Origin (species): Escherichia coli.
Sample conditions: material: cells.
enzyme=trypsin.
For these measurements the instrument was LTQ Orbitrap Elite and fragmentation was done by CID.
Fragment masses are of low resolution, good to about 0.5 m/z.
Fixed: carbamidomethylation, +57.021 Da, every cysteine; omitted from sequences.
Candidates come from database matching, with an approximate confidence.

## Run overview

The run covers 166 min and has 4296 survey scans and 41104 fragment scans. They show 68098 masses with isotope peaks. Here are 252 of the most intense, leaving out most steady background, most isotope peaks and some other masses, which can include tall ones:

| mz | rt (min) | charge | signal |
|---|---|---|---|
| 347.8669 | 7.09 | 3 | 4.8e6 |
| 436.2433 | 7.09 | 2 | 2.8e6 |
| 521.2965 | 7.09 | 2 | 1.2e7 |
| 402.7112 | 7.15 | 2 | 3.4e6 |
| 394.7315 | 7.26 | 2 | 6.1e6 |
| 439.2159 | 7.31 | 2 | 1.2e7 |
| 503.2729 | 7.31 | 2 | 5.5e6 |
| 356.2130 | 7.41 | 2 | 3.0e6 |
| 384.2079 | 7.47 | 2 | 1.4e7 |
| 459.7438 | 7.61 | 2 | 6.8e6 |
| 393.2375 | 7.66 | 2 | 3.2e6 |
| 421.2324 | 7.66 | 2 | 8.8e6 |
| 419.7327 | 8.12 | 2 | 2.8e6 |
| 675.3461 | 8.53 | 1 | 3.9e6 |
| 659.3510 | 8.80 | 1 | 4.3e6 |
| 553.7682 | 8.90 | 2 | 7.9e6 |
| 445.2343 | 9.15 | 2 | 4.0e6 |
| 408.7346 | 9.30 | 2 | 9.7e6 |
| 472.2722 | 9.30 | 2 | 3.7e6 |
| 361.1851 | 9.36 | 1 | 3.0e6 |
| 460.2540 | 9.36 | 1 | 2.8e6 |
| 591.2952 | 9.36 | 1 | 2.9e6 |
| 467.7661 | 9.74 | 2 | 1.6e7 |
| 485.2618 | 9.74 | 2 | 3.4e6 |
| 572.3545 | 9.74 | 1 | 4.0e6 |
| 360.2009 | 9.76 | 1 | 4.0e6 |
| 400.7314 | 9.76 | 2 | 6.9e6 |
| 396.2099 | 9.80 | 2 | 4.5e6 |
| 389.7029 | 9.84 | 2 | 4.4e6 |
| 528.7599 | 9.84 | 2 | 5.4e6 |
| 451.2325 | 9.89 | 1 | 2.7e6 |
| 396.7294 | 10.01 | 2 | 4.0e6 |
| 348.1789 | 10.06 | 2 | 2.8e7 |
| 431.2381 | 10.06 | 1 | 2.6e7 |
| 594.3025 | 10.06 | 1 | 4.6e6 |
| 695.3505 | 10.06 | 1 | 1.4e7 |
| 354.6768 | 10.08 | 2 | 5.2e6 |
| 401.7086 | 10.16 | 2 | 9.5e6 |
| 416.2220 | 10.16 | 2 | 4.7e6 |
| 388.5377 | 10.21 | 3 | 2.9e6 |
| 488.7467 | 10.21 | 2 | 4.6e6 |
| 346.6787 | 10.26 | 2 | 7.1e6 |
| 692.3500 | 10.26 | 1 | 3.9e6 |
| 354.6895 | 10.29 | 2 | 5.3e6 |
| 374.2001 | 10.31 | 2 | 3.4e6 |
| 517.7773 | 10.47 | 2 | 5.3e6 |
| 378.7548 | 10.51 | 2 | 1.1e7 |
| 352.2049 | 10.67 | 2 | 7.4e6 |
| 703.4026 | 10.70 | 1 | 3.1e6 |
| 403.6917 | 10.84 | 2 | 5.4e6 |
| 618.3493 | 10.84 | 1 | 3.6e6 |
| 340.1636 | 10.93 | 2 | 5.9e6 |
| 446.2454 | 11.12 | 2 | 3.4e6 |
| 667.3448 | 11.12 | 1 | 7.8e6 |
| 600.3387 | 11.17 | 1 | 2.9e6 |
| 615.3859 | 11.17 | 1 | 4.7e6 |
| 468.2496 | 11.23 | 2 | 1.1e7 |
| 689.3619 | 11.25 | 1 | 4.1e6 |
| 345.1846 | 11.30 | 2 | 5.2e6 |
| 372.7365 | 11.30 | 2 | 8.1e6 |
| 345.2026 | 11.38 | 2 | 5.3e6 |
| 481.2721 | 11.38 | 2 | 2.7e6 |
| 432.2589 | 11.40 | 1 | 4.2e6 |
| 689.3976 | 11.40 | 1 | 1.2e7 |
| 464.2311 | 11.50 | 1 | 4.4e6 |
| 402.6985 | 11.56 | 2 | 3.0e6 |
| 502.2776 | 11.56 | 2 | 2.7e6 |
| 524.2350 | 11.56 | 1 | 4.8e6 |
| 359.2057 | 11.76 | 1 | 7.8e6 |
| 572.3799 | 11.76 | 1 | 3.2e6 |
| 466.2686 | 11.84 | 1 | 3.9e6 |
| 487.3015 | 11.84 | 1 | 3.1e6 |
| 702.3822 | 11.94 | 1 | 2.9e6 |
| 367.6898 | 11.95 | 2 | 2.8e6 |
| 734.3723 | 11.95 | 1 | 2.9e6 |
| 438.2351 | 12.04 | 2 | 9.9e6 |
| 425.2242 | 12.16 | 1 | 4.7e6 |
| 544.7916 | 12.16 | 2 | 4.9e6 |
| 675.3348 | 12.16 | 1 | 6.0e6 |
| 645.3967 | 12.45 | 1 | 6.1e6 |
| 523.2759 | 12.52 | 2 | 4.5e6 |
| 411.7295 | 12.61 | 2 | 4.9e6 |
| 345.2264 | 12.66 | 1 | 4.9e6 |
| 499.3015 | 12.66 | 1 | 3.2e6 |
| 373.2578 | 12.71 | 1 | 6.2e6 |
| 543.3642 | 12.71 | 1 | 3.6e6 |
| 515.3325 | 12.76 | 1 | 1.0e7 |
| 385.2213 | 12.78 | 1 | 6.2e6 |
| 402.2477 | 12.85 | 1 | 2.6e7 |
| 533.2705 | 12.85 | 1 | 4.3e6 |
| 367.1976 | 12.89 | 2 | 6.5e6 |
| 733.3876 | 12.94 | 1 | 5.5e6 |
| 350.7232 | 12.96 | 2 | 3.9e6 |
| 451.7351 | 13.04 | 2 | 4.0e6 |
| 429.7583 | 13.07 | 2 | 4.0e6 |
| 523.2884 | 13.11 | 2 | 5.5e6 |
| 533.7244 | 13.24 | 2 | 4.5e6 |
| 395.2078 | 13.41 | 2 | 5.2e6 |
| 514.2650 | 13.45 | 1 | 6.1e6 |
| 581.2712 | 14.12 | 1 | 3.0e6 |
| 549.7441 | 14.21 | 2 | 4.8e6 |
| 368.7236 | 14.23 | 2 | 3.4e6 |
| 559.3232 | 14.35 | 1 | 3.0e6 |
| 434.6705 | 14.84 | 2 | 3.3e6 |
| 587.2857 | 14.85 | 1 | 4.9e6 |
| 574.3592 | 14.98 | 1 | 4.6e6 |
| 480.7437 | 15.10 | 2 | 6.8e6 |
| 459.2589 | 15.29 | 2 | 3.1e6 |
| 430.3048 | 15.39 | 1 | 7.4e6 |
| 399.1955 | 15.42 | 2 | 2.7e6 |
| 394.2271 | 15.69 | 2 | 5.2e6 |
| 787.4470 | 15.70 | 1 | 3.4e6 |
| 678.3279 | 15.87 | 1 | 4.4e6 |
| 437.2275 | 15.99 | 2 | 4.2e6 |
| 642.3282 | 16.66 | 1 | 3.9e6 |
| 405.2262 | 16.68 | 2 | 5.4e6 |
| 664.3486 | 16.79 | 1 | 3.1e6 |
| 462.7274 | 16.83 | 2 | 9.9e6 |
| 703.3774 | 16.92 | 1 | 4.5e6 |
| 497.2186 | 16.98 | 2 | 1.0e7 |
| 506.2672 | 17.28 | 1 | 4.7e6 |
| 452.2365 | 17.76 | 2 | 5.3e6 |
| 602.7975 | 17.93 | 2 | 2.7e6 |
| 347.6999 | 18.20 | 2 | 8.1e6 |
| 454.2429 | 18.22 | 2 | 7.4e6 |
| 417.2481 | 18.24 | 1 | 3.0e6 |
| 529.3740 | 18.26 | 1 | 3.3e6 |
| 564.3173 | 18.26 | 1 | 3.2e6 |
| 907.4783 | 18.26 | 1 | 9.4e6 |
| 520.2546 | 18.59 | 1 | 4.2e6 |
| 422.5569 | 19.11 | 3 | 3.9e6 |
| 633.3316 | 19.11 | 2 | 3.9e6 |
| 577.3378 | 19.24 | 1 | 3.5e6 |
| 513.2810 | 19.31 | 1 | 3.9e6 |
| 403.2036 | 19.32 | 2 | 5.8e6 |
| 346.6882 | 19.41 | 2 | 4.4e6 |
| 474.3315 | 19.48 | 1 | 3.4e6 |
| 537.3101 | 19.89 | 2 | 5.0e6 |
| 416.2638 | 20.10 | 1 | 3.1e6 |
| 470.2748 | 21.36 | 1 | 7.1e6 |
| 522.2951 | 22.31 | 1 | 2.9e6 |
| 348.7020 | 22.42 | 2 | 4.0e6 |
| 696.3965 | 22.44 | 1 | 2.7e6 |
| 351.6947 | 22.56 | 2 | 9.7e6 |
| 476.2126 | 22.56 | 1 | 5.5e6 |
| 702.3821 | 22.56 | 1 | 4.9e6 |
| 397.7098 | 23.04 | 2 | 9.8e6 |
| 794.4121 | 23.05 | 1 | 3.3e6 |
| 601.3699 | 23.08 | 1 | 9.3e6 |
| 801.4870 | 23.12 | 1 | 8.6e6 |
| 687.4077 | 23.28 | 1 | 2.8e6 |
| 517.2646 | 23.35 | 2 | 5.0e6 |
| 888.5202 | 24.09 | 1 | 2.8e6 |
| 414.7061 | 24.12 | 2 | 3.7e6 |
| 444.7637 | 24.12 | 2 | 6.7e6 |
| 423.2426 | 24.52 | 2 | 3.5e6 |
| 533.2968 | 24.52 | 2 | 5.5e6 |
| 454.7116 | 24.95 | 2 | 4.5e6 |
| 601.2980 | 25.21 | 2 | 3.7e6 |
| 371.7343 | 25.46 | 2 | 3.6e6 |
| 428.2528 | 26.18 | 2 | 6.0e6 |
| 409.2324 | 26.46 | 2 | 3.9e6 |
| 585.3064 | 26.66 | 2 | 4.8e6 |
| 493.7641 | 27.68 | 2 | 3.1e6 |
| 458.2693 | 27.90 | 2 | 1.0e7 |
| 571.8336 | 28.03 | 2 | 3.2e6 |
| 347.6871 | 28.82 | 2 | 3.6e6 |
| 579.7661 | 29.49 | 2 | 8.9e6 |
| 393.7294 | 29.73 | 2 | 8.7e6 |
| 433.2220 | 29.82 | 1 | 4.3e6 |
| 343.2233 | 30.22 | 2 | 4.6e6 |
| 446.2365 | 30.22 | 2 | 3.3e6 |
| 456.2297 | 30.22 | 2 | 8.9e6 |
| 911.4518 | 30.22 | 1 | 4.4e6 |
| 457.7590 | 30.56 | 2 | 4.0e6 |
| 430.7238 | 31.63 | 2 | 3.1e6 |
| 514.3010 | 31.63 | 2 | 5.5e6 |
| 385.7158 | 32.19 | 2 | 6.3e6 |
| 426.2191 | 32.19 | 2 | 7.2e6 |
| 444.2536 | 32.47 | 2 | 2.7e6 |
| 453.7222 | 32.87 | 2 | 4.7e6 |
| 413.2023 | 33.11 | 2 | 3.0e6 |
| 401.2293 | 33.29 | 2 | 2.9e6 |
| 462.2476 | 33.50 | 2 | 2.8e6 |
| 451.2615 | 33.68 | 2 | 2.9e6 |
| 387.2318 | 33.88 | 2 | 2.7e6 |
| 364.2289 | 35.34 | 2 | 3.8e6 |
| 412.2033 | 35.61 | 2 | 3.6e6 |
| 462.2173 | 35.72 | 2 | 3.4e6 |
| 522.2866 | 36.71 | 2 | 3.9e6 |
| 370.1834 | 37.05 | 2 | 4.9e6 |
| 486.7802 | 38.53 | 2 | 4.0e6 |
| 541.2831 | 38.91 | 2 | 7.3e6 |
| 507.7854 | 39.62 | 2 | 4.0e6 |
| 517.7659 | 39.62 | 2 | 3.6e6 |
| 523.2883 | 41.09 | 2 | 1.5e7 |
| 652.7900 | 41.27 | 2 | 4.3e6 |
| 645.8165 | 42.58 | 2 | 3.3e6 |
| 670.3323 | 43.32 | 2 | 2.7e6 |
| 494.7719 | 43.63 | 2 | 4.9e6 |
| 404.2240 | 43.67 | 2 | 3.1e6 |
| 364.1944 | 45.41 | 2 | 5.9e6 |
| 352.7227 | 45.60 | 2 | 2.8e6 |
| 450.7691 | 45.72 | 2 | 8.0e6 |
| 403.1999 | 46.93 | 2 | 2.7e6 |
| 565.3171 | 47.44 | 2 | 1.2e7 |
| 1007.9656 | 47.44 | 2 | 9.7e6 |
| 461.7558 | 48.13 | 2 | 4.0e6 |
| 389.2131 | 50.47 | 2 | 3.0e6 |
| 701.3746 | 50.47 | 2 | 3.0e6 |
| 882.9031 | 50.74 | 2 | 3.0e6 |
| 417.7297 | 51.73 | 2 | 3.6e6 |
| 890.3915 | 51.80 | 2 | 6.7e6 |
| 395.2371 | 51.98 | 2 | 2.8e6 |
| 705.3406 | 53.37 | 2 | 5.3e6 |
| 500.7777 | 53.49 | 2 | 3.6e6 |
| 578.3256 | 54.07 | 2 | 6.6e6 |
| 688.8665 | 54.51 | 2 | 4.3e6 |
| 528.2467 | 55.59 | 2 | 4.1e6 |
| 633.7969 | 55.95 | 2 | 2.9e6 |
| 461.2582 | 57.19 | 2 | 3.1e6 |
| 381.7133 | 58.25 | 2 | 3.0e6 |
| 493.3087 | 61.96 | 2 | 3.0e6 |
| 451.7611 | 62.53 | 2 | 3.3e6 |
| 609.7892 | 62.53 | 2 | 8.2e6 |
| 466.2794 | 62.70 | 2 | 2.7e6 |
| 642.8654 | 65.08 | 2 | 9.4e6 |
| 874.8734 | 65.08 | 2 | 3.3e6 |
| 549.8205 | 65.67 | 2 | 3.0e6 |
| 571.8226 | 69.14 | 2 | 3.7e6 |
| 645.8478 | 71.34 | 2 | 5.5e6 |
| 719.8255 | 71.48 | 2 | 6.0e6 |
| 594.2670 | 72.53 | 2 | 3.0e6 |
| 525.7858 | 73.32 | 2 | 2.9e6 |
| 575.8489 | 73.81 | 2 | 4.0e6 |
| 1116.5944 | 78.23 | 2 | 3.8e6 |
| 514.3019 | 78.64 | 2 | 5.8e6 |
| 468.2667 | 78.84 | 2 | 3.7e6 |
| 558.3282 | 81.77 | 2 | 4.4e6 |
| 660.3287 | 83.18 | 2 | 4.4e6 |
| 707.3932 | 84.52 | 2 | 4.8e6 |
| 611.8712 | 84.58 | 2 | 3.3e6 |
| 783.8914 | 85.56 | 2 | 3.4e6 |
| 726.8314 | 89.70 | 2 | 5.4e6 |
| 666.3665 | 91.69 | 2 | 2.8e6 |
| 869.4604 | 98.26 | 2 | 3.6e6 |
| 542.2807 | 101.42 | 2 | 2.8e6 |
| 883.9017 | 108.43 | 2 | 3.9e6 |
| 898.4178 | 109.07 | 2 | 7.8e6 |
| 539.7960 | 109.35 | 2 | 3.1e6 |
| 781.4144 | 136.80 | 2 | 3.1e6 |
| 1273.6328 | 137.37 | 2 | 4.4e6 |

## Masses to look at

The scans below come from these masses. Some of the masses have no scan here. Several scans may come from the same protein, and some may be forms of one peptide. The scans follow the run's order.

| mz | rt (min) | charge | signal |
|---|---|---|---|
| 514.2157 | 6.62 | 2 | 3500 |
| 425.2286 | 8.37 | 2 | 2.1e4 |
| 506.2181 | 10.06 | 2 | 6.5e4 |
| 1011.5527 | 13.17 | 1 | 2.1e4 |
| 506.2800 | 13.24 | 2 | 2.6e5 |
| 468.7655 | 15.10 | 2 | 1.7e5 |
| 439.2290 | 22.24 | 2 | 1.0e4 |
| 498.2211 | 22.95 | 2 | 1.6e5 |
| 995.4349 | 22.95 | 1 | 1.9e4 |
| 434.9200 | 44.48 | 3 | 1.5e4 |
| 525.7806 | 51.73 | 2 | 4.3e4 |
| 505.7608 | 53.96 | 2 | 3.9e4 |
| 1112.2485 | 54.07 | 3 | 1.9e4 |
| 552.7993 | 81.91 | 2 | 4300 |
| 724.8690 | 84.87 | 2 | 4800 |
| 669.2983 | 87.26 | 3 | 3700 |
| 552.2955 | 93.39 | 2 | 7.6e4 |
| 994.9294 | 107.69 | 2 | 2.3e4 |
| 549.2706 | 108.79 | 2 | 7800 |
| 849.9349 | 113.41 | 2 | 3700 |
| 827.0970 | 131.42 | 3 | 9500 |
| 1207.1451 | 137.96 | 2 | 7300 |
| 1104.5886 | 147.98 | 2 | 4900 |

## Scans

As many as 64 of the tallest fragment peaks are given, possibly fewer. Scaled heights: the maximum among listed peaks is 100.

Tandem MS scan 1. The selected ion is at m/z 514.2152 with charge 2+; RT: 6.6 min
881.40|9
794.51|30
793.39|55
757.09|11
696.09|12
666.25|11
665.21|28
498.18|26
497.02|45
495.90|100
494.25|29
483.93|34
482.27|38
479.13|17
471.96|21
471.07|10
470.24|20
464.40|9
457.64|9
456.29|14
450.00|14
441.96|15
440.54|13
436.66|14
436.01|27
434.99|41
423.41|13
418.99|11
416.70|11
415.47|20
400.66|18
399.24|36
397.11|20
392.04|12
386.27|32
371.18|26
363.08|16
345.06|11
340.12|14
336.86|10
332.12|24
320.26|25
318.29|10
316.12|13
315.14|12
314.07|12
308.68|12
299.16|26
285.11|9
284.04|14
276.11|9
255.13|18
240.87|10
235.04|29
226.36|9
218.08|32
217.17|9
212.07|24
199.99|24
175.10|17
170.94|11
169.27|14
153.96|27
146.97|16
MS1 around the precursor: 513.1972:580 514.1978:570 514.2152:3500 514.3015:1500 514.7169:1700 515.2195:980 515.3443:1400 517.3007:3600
Putative peptide: SM[+15.9949]QGM[+15.9949]ENAK (99%)
Explained peaks:
146.97,y1
218.08,y2
235.04,b2
332.12,y3
345.06,b3-H2O
363.08,b3
397.11,y7 2+
665.21,y6
666.25,y6 iso1
696.09,b6
793.39,y7
794.51,y7 iso1

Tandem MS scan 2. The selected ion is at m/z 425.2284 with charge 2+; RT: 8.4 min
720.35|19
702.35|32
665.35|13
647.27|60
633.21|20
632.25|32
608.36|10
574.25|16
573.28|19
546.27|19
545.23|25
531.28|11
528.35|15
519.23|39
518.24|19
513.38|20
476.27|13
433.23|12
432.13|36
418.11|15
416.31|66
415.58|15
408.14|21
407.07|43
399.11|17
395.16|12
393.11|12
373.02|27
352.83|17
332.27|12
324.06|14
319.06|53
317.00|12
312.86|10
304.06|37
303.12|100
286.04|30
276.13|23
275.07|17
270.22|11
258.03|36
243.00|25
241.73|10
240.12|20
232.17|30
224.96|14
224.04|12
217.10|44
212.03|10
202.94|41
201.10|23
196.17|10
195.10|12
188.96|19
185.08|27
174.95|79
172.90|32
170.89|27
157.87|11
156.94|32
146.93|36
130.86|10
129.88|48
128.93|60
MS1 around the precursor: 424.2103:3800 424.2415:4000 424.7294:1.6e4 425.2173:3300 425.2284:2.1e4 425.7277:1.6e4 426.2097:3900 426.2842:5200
Putative peptide: TTQTVSGR (99%)
Explained peaks:
156.94,y1-H2O
174.95,a2 or y1
185.08,b2-H2O
202.94,b2
232.17,y2
303.12,a3
319.06,y3
324.06,y6 2+
416.31,prec-H2O 2+
418.11,y4
432.13,b4
433.23,b4 iso1
519.23,y5
531.28,b5
647.27,y6

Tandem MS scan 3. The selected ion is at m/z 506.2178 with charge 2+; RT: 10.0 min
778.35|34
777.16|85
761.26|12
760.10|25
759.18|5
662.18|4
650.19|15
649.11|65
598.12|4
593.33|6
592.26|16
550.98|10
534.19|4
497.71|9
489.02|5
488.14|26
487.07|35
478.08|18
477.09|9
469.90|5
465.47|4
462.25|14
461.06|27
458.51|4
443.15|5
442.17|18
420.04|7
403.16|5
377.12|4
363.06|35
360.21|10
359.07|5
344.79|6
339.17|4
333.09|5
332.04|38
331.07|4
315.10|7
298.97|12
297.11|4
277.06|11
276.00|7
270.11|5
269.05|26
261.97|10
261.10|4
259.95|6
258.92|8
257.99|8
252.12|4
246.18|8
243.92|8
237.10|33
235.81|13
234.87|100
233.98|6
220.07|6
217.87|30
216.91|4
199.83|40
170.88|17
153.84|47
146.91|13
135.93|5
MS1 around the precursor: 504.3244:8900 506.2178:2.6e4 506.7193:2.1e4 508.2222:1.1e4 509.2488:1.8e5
Compared with scan 1, the neutral mass is about 15.99 Da lighter. Recurring here: that scan's b2, b3, y1, y2 and y3. Moved by the same mass: scan 1's y6 to 649.11, y7 to 777.16.
Putative peptide: SM[+15.9949]QGMENAK (99%)
Explained peaks:
146.91,y1
216.91,b2-H2O
217.87,y2
234.87,b2
332.04,y3
363.06,b3
420.04,b4
461.06,y4
550.98,b5
649.11,y6
650.19,y6 iso1
759.18,y7-H2O
777.16,y7
778.35,y7 iso1

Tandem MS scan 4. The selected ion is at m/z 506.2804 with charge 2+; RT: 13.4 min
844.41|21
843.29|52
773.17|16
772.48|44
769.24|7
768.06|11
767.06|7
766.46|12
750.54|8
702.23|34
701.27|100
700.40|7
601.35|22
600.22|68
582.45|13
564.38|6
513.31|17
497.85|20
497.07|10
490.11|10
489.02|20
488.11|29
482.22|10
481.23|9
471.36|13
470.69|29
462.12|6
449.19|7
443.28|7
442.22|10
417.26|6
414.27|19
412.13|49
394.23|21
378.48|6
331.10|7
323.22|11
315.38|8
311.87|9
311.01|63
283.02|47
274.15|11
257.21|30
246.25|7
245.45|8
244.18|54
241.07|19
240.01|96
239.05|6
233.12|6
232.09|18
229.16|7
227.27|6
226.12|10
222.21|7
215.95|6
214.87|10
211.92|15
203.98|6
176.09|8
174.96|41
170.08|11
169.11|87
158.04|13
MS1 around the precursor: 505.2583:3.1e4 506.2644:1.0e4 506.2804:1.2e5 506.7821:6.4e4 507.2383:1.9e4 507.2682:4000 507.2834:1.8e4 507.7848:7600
Putative peptide: APAATSTPAPK (99%)
Explained peaks:
169.11,b2
211.92,a3
222.21,b3-H2O
226.12,y2-H2O
240.01,b3
244.18,y2
257.21,y5 2+
311.01,b4
394.23,y4-H2O or b5-H2O
412.13,y4 or b5
470.69,y10 2+
481.23,b6-H2O
497.07,prec-H2O 2+
513.31,y5
600.22,y6
601.35,y6 iso1
701.27,y7
702.23,y7 iso1
772.48,y8
843.29,y9
844.41,y9 iso1

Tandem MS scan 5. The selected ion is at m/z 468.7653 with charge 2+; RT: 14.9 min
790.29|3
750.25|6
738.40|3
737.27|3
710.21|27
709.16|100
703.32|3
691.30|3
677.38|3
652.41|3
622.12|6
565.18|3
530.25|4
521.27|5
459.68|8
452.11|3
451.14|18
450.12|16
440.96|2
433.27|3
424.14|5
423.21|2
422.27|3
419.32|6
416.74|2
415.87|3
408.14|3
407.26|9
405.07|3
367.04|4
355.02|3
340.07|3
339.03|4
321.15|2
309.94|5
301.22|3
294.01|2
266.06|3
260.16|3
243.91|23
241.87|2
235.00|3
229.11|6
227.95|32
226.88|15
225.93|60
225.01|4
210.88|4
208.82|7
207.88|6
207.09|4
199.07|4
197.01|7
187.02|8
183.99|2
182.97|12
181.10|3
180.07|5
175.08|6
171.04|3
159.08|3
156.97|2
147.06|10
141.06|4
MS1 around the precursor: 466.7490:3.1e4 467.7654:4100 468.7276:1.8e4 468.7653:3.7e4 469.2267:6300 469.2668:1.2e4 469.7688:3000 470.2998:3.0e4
Putative peptide: VKGSSSMLK (99%)
Explained peaks:
147.06,y1
227.95,b2
260.16,y2
459.68,prec-H2O 2+
565.18,y5
677.38,b7
691.30,y7-H2O
709.16,y7
710.21,y7 iso1
790.29,b8

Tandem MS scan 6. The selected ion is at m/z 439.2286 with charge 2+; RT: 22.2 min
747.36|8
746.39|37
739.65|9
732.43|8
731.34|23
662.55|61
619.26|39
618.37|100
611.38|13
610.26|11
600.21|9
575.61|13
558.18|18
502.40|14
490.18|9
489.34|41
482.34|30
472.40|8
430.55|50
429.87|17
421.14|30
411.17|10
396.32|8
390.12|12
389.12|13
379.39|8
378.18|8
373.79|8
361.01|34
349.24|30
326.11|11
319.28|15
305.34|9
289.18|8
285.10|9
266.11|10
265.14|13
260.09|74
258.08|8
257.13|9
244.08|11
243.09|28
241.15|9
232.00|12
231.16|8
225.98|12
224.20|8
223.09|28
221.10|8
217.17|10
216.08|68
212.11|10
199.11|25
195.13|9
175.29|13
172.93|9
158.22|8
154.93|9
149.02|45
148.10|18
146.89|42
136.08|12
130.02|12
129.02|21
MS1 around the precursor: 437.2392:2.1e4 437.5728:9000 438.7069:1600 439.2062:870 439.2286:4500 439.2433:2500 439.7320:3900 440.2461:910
Putative peptide: MQETLQK (98%)
Explained peaks:
243.09,b2-NH3
257.13,y2-H2O
260.09,b2
361.01,a3
373.79,y6 2+
389.12,b3
430.55,prec-H2O 2+
489.34,y4
618.37,y5
619.26,y5 iso1
731.34,b6
732.43,b6 iso1
746.39,y6
747.36,y6 iso1

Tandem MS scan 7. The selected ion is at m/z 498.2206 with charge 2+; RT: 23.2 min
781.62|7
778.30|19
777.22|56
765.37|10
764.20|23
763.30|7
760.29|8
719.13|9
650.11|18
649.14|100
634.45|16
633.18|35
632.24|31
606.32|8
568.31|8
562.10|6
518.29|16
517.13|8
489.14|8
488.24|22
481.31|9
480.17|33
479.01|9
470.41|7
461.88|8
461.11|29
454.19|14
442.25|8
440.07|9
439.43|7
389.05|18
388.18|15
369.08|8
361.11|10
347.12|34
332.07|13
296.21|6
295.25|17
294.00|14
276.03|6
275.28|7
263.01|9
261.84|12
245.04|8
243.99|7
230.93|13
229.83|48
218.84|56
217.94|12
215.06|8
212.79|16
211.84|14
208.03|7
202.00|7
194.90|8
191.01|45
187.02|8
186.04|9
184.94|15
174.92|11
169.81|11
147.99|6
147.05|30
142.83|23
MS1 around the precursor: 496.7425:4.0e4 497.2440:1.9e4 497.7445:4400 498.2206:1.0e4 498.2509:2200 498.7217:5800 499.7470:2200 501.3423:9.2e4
Compared with scan 3, the neutral mass is about 15.99 Da lighter. Shared peaks include that scan's y1, y2, y3, y4, y6 and y7. Moved by the same mass: that scan's b2 to 218.84, b3 to 347.12.
Putative peptide: SMQGMENAK (99%)
Explained peaks:
147.05,y1
191.01,a2
217.94,y2
218.84,b2
332.07,y3
347.12,b3
389.05,y7 2+
461.11,y4
517.13,b5-H2O
649.14,y6
650.11,y6 iso1
777.22,y7

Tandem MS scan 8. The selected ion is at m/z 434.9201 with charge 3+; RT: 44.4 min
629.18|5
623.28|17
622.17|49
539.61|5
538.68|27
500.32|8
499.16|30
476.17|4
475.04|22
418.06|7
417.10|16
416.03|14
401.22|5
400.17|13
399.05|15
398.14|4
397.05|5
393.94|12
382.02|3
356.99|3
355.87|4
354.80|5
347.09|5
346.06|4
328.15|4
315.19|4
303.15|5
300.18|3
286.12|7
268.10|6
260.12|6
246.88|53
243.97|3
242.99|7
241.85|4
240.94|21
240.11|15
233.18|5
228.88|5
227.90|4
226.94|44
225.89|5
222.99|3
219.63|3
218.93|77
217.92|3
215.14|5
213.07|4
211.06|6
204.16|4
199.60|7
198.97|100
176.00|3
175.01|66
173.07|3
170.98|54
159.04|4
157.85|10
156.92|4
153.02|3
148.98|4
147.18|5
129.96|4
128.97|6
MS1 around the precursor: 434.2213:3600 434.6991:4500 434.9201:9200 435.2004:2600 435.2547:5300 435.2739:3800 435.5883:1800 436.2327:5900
Putative peptide: GLPQPEAHGRIK (50%)
Explained peaks:
170.98,b2
240.11,a3
260.12,y2
268.10,b3
399.05,y3-NH3
475.04,b5-H2O
622.17,b6

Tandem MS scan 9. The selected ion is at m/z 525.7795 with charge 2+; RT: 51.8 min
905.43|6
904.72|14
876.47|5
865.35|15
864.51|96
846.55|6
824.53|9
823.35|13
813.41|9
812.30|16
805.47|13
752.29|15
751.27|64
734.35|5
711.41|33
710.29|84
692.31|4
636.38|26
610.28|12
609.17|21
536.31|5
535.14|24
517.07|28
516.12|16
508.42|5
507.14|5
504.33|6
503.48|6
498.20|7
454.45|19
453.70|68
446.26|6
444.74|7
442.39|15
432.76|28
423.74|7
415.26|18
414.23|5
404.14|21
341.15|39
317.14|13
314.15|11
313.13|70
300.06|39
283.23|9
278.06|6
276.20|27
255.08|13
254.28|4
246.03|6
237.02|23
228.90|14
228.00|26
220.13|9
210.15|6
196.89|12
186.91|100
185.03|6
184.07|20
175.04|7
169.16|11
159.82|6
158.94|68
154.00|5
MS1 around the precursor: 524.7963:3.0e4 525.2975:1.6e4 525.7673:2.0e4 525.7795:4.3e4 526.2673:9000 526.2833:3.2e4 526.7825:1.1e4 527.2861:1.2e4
Putative peptide: SGT[-18.0106]LTYEAVK (85%) or S[-18.0106]GTLTYEAVK (5%)
The peaks do not settle the modification site.
Explained peaks (best match):
210.15,b3-H2O
228.00,b3
246.03,y2
313.13,a4
317.14,y3
341.15,b4
414.23,a5
446.26,y4
453.70,y8 2+
609.17,y5
692.31,y6-H2O
710.29,y6
711.41,y6 iso1
734.35,b7
805.47,b8 or y7-H2O
823.35,y7
876.47,a9

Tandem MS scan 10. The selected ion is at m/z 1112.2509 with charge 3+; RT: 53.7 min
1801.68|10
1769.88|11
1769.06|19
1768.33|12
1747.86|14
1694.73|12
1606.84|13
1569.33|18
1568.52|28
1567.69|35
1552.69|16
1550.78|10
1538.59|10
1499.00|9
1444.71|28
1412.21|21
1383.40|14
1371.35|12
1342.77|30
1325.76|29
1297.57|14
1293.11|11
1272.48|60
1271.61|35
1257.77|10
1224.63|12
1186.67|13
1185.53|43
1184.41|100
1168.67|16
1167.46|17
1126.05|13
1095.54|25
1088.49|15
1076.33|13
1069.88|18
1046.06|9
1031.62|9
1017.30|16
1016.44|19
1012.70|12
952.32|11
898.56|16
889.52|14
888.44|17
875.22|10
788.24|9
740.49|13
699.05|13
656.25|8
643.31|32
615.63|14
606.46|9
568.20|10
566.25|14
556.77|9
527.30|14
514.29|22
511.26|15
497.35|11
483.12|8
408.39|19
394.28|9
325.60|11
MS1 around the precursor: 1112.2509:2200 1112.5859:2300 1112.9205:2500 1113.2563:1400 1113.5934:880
Putative peptide: APAATSTPAPKETATTAPVQTASPAQTTATPAAGAK (90%)
Explained peaks:
394.28,y9 2+ or b5-H2O
497.35,b11 2+ or y6-NH3
514.29,y6
888.44,y10
1016.44,y11
1076.33,b23 2+
1167.46,y13-NH3
1184.41,y13
1185.53,y13 iso1
1271.61,y14
1342.77,y15
1567.69,b17
1568.52,b17 iso1

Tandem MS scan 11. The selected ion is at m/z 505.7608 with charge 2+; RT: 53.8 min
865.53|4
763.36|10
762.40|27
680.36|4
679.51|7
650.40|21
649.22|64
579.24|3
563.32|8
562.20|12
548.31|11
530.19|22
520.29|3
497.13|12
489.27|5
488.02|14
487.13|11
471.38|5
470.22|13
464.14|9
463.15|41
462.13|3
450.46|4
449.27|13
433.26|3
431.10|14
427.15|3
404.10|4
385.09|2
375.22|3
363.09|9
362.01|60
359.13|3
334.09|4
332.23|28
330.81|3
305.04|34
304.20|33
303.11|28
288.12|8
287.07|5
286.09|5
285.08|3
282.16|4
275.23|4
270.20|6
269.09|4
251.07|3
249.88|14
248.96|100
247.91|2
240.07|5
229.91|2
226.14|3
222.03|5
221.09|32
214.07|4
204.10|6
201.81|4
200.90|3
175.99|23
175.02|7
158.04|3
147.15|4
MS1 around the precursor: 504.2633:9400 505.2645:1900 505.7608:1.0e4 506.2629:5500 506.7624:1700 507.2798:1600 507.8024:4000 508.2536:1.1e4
Putative peptide: [-17.0265]-QHLSVMGQK (99%)
Explained peaks:
147.15,y1
221.09,a2
248.96,b2
275.23,y2
332.23,y3
334.09,a3
362.01,b3
363.09,b3 iso1
431.10,b4-H2O
449.27,b4
450.46,b4 iso1
463.15,y4
464.14,y4 iso1
530.19,b5-H2O
548.31,b5
562.20,y5
649.22,y6
650.40,y6 iso1
762.40,y7
763.36,y7 iso1

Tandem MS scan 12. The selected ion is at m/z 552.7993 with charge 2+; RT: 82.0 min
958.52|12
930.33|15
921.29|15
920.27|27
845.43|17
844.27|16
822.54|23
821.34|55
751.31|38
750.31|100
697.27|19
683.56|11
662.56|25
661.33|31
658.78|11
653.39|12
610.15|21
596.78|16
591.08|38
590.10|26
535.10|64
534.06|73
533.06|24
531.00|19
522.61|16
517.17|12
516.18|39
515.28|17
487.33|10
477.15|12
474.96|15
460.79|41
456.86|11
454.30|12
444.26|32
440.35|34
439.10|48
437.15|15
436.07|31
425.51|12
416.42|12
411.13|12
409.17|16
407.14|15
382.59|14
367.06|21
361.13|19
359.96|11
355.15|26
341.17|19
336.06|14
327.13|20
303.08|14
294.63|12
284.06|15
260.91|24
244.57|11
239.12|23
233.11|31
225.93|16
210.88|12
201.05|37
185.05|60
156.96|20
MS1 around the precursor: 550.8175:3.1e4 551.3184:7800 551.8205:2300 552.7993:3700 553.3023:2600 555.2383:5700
Putative peptide: AIVCAGTWVK (99%)
Explained peaks:
156.96,a2
185.05,b2
284.06,b3
411.13,y7 2+
444.26,b4
460.79,y8 2+
515.28,b5
533.06,y4
590.10,y5
661.33,y6
821.34,y7
822.54,y7 iso1
920.27,y8
921.29,y8 iso1
958.52,b9

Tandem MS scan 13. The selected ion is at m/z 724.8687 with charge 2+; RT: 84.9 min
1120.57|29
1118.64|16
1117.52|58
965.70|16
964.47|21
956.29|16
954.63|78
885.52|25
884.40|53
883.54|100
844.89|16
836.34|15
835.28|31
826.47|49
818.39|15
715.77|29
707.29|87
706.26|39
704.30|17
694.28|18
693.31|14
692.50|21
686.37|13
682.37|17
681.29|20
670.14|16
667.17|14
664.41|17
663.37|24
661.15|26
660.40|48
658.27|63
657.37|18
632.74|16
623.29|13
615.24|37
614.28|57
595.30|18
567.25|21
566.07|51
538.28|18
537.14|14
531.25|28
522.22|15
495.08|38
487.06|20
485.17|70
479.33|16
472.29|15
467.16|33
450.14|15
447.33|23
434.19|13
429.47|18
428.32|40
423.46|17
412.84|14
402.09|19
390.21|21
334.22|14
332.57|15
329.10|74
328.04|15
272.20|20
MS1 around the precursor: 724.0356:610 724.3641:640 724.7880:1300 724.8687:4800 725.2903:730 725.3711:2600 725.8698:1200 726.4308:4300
Putative peptide: SPM[+15.9949]YAGVIEGVGPR (99%)
Explained peaks:
272.20,y2
329.10,y3
428.32,y4
467.16,y5-H2O or a4
485.17,y5
495.08,b4
538.28,a5
566.07,b5
567.25,b5 iso1
595.30,a6
614.28,y6
623.29,b6
632.74,y12 2+
681.29,y13 2+
704.30,b7-H2O
715.77,prec-H2O 2+
826.47,y8
835.28,b8
836.34,b8 iso1
883.54,y9
884.40,y9 iso1
954.63,y10
964.47,b9
1117.52,y11
1118.64,y11 iso1
1120.57,b11

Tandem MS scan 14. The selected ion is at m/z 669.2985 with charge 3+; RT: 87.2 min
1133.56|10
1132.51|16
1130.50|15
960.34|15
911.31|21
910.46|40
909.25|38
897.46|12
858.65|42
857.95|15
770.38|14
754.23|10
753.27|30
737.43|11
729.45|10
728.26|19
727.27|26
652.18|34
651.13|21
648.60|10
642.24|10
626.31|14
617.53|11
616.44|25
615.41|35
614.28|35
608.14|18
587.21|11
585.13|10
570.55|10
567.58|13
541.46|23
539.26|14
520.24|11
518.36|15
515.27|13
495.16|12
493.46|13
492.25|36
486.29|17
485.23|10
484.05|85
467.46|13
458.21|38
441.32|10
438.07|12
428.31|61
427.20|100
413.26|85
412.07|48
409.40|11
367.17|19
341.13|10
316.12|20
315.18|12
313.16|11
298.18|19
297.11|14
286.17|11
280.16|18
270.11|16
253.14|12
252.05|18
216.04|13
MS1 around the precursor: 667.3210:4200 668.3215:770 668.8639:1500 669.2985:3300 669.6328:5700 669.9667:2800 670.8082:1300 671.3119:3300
Putative peptide: QSVDAMLMTGDSYDCGKK (90%)
Explained peaks:
216.04,b2
297.11,b3-H2O
298.18,b3-NH3
315.18,b3
492.25,y4
515.27,y9 2+
614.28,b6-H2O
727.27,b7-H2O
753.27,y13 2+ or y6-NH3
770.38,y6
1130.50,y10

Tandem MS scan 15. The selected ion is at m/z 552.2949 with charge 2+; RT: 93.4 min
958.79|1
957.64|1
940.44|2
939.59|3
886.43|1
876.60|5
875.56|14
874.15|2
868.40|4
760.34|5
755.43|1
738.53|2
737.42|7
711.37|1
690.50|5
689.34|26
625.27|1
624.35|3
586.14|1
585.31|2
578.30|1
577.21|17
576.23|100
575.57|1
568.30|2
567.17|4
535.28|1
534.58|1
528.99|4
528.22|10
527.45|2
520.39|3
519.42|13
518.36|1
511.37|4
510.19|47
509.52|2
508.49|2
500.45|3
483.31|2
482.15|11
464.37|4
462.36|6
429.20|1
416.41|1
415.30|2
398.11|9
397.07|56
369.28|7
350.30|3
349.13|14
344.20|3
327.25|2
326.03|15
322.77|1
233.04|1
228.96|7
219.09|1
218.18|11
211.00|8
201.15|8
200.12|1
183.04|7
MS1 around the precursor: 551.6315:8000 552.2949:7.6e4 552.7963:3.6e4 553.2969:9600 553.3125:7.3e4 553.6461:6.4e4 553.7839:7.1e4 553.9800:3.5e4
Putative peptide: EVDALGGLMAK (99%)
Explained peaks:
211.00,b2-H2O
218.18,y2
228.96,b2
326.03,b3-H2O
344.20,b3
349.13,y3
350.30,y3 iso1
397.07,b4-H2O
398.11,b4-H2O iso1
415.30,b4
462.36,y4
510.19,b5-H2O
511.37,b5-H2O iso1
519.42,y5
520.39,y5 iso1
528.22,b5
567.17,b6-H2O
576.23,y6
577.21,y6 iso1
585.31,b6
624.35,b7-H2O
625.27,b7-H2O iso1
689.34,y7
690.50,y7 iso1
737.42,b8-H2O
738.53,b8-H2O iso1
760.34,y8
868.40,b9-H2O
875.56,y9
876.60,y9 iso1
939.59,b10-H2O
940.44,b10-H2O iso1

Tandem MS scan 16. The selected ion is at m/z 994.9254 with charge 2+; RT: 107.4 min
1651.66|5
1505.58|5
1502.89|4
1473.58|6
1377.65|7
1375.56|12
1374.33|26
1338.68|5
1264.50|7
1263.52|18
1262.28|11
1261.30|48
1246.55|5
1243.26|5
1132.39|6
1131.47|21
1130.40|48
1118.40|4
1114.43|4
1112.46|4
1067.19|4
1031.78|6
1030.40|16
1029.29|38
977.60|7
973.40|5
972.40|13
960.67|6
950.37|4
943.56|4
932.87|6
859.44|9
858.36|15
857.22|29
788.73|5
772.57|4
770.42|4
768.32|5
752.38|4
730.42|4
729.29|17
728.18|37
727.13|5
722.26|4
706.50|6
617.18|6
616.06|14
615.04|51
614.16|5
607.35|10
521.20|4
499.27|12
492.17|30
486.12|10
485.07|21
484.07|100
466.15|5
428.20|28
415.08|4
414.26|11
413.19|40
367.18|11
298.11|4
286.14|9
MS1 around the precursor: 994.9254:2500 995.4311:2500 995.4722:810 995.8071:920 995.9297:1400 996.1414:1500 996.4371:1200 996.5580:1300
Relative to scan 14, the neutral mass is about 17.04 Da lighter. Shared peaks include scan 14's y4, y6 and y10. Moved by the same mass: that scan's b3 to 298.11.
Putative peptide: [-17.0265]-QSVDAMLMTGDSYDCGKK (99%)
Explained peaks:
298.11,b3
413.19,b4
414.26,b4 iso1
466.15,b5-H2O
484.07,b5
485.07,b5 iso1
492.17,y4
607.35,y5
615.04,b6
616.06,b6 iso1
728.18,b7
729.29,b7 iso1
770.42,y6
788.73,y14 2+
857.22,y7
858.36,y7 iso1
972.40,y8
973.40,y8 iso1
1029.29,y9
1030.40,y9 iso1
1112.46,y10-H2O
1114.43,b11-H2O
1130.40,y10
1131.47,y10 iso1
1261.30,y11
1262.28,y11 iso1
1374.33,y12
1505.58,y13

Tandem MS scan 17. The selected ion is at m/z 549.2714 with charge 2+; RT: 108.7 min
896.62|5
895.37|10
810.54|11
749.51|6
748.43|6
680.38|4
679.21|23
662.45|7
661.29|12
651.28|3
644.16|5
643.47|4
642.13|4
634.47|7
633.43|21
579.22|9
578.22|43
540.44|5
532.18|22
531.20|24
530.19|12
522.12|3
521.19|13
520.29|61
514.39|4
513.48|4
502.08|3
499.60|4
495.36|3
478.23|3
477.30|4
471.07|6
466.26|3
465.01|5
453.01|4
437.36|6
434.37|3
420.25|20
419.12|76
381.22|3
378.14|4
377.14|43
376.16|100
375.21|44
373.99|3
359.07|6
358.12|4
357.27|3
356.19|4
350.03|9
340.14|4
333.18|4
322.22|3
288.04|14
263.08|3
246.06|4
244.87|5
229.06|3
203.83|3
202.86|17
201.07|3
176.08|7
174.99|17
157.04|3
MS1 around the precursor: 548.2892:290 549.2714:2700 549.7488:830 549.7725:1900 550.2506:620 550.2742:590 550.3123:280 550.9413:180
Putative peptide: SDFDLTPFR (99%)
Explained peaks:
157.04,y1-H2O
174.99,y1 or a2
202.86,b2
350.03,b3
419.12,y3
420.25,y3 iso1
465.01,b4
520.29,y4
521.19,y4 iso1
578.22,b5
579.22,b5 iso1
633.43,y5
634.47,y5 iso1
661.29,b6-H2O
662.45,b6-H2O iso1
679.21,b6
680.38,b6 iso1
895.37,y7

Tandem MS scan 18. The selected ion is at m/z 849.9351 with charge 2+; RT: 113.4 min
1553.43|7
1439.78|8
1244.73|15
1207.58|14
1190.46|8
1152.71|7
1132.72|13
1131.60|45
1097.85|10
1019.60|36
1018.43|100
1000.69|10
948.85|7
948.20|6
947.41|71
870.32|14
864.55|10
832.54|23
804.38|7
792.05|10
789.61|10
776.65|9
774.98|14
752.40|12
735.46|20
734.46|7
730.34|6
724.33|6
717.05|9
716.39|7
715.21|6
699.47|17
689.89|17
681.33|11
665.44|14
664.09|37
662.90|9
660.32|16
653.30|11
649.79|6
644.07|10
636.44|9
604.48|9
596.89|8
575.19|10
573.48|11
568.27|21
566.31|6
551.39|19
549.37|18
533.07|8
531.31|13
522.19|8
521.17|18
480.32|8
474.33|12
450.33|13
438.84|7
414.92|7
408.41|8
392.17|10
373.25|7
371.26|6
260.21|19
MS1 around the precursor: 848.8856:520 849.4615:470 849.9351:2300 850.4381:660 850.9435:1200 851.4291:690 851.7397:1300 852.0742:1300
Putative peptide: DANGN[-17.0265]LLADGDSVTIIK (45%) or DAN[-17.0265]GNLLADGDSVTIIK (30%)
The peaks do not settle the modification site.
Explained peaks (best match):
260.21,y2
373.25,y3
474.33,y4
566.31,y11 2+
568.27,b6
573.48,y5
653.30,a7
660.32,y6
681.33,b7
724.33,a8
734.46,b8-H2O
752.40,b8
832.54,y8
947.41,y9
1018.43,y10
1019.60,y10 iso1
1131.60,y11
1132.72,y11 iso1
1207.58,b13-H2O
1244.73,y12
1439.78,b15

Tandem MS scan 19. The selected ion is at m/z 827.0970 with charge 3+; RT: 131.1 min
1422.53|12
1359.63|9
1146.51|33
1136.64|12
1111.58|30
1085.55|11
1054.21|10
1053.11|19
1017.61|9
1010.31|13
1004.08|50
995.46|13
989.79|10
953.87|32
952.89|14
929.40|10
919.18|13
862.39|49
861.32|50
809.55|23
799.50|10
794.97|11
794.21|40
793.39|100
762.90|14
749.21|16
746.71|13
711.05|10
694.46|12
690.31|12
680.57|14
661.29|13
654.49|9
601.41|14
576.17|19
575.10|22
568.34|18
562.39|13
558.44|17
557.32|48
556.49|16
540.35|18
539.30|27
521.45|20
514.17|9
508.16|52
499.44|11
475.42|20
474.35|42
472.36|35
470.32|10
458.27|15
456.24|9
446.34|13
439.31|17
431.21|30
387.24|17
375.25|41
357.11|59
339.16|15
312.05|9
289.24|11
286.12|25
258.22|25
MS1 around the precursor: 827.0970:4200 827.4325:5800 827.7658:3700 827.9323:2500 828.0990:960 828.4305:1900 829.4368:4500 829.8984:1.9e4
Putative peptide: STWVTPSAEAAAEVNAHLTAPLSR (90%)
Explained peaks:
375.25,y3 or b3
446.34,a4
456.24,b4-H2O
472.36,y4
474.35,b4
557.32,b5-H2O
558.44,b5-H2O iso1
654.49,y12 2+
690.31,y13 2+
793.39,b16 2+
861.32,y17 2+
1053.11,y21 2+ or b21 2+
1146.51,y22 2+

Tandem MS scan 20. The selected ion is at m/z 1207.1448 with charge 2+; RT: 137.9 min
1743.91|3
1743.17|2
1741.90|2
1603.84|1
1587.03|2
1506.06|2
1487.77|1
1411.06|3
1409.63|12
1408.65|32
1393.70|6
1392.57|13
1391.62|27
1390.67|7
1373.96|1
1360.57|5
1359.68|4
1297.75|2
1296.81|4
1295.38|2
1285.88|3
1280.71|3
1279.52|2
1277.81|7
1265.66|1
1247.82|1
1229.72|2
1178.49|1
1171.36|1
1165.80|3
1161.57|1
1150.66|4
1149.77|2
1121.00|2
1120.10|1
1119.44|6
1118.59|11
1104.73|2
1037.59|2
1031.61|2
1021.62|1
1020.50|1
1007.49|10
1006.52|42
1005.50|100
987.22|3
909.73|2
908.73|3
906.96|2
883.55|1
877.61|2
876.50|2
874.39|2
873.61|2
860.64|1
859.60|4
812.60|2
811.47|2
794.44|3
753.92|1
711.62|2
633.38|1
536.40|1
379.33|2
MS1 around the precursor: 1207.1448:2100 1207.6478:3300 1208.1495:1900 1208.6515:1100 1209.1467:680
Putative peptide: QALTEQGYYLQLPPPPEDLLK (90%)
Explained peaks:
794.44,y7-NH3
1005.50,y9
1006.52,y9 iso1
1037.59,b9-NH3
1118.59,y10
1119.44,y10 iso1
1229.72,y11-NH3
1359.68,y12
1390.67,b12-H2O
1391.62,b12-NH3
1392.57,b12-NH3 iso1
1408.65,b12
1409.63,b12 iso1

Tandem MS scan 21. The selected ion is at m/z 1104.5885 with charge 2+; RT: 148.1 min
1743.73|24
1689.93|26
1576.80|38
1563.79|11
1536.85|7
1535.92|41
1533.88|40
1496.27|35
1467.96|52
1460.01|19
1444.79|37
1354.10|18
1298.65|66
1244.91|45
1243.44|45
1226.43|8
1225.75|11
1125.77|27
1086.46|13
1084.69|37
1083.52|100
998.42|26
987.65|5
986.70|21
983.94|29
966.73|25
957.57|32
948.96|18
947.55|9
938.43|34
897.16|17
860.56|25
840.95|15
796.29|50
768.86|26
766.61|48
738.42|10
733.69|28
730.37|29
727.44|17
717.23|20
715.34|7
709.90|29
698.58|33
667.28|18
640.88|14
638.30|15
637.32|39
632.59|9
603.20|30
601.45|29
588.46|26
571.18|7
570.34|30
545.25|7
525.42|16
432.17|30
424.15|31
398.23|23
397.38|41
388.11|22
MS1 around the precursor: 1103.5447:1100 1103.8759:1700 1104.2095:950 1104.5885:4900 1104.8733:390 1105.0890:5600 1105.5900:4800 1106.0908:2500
Putative peptide: [-17.0265]-QLLAEVQSICPPGVTIMNVR (90%)
Explained peaks:
388.11,y3
637.32,b6
638.30,b6 iso1
715.34,y6-H2O
947.55,b9-H2O
986.70,y9
987.65,y9 iso1
1083.52,y10
1084.69,y10 iso1
1226.43,y11-NH3
1243.44,y11
1576.80,b15
1689.93,b16

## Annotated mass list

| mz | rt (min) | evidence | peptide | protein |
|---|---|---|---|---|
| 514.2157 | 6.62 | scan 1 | SM[+15.9949]QGM[+15.9949]ENAK | mnmG |
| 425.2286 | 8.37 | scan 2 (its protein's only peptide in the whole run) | TTQTVSGR | rbsC (rests on one peptide) |
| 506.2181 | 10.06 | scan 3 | SM[+15.9949]QGMENAK | mnmG |
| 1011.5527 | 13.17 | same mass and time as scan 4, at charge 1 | APAATSTPAPK | damX |
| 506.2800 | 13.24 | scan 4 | APAATSTPAPK | damX |
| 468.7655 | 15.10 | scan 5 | VKGSSSMLK | yjdM |
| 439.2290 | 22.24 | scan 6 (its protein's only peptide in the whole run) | MQETLQK | cadC (rests on one peptide) |
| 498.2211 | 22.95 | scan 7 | SMQGMENAK | mnmG |
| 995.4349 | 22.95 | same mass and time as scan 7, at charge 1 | SMQGMENAK | mnmG |
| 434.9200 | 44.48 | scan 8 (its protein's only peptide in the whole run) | GLPQPEAHGRIK (only a guess) | Uncharacterized protein (A0AAN1AJI7), if the peptide is right (rests on one peptide) |
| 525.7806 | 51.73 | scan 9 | SGT[-18.0106]LTYEAVK (site uncertain) | sucD |
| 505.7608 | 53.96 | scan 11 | [-17.0265]-QHLSVMGQK | ycgL |
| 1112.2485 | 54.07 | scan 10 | APAATSTPAPKETATTAPVQTASPAQTTATPAAGAK | damX |
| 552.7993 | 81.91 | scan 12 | AIVCAGTWVK | solA |
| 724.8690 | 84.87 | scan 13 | SPM[+15.9949]YAGVIEGVGPR | mnmG |
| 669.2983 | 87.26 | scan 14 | QSVDAMLMTGDSYDCGKK | galF |
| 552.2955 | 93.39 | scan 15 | EVDALGGLMAK | mnmG |
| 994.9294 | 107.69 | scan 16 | [-17.0265]-QSVDAMLMTGDSYDCGKK | galF |
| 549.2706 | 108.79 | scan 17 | SDFDLTPFR | solA |
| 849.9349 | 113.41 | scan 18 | DANGN[-17.0265]LLADGDSVTIIK (only a guess) | yjdM, if the peptide is right |
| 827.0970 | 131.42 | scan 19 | STWVTPSAEAAAEVNAHLTAPLSR | mnmG |
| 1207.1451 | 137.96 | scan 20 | QALTEQGYYLQLPPPPEDLLK | ycgL |
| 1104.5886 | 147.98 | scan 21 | [-17.0265]-QLLAEVQSICPPGVTIMNVR | galF |

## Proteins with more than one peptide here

- Scans 1, 3, 7, 13, 15 and 19: 4 peptides of tRNA uridine 5-carboxymethylaminomethyl modification enzyme MnmG (mnmG, P0A6U3). These scans cover residues 62-72, 262-275, 327-335 and 482-505 of its 629 residues.
- Scans 4 and 10: 2 peptides of Cell division protein DamX (damX, P11557). These scans cover residues 297-332 of its 428 residues.
- Scans 11 and 20: 2 peptides of Protein YcgL (ycgL, P0AB45). These scans cover residues 73-102 of its 108 residues.
- Scans 12 and 17: 2 peptides of N-methyl-L-tryptophan oxidase (solA, P40874). These scans cover residues 196-205 and 359-367 of its 372 residues.
- Scans 14, 16 and 21: 2 peptides of UTP--glucose-1-phosphate uridylyltransferase (galF, P0AAB7). These scans cover residues 84-103 and 249-266 of its 297 residues.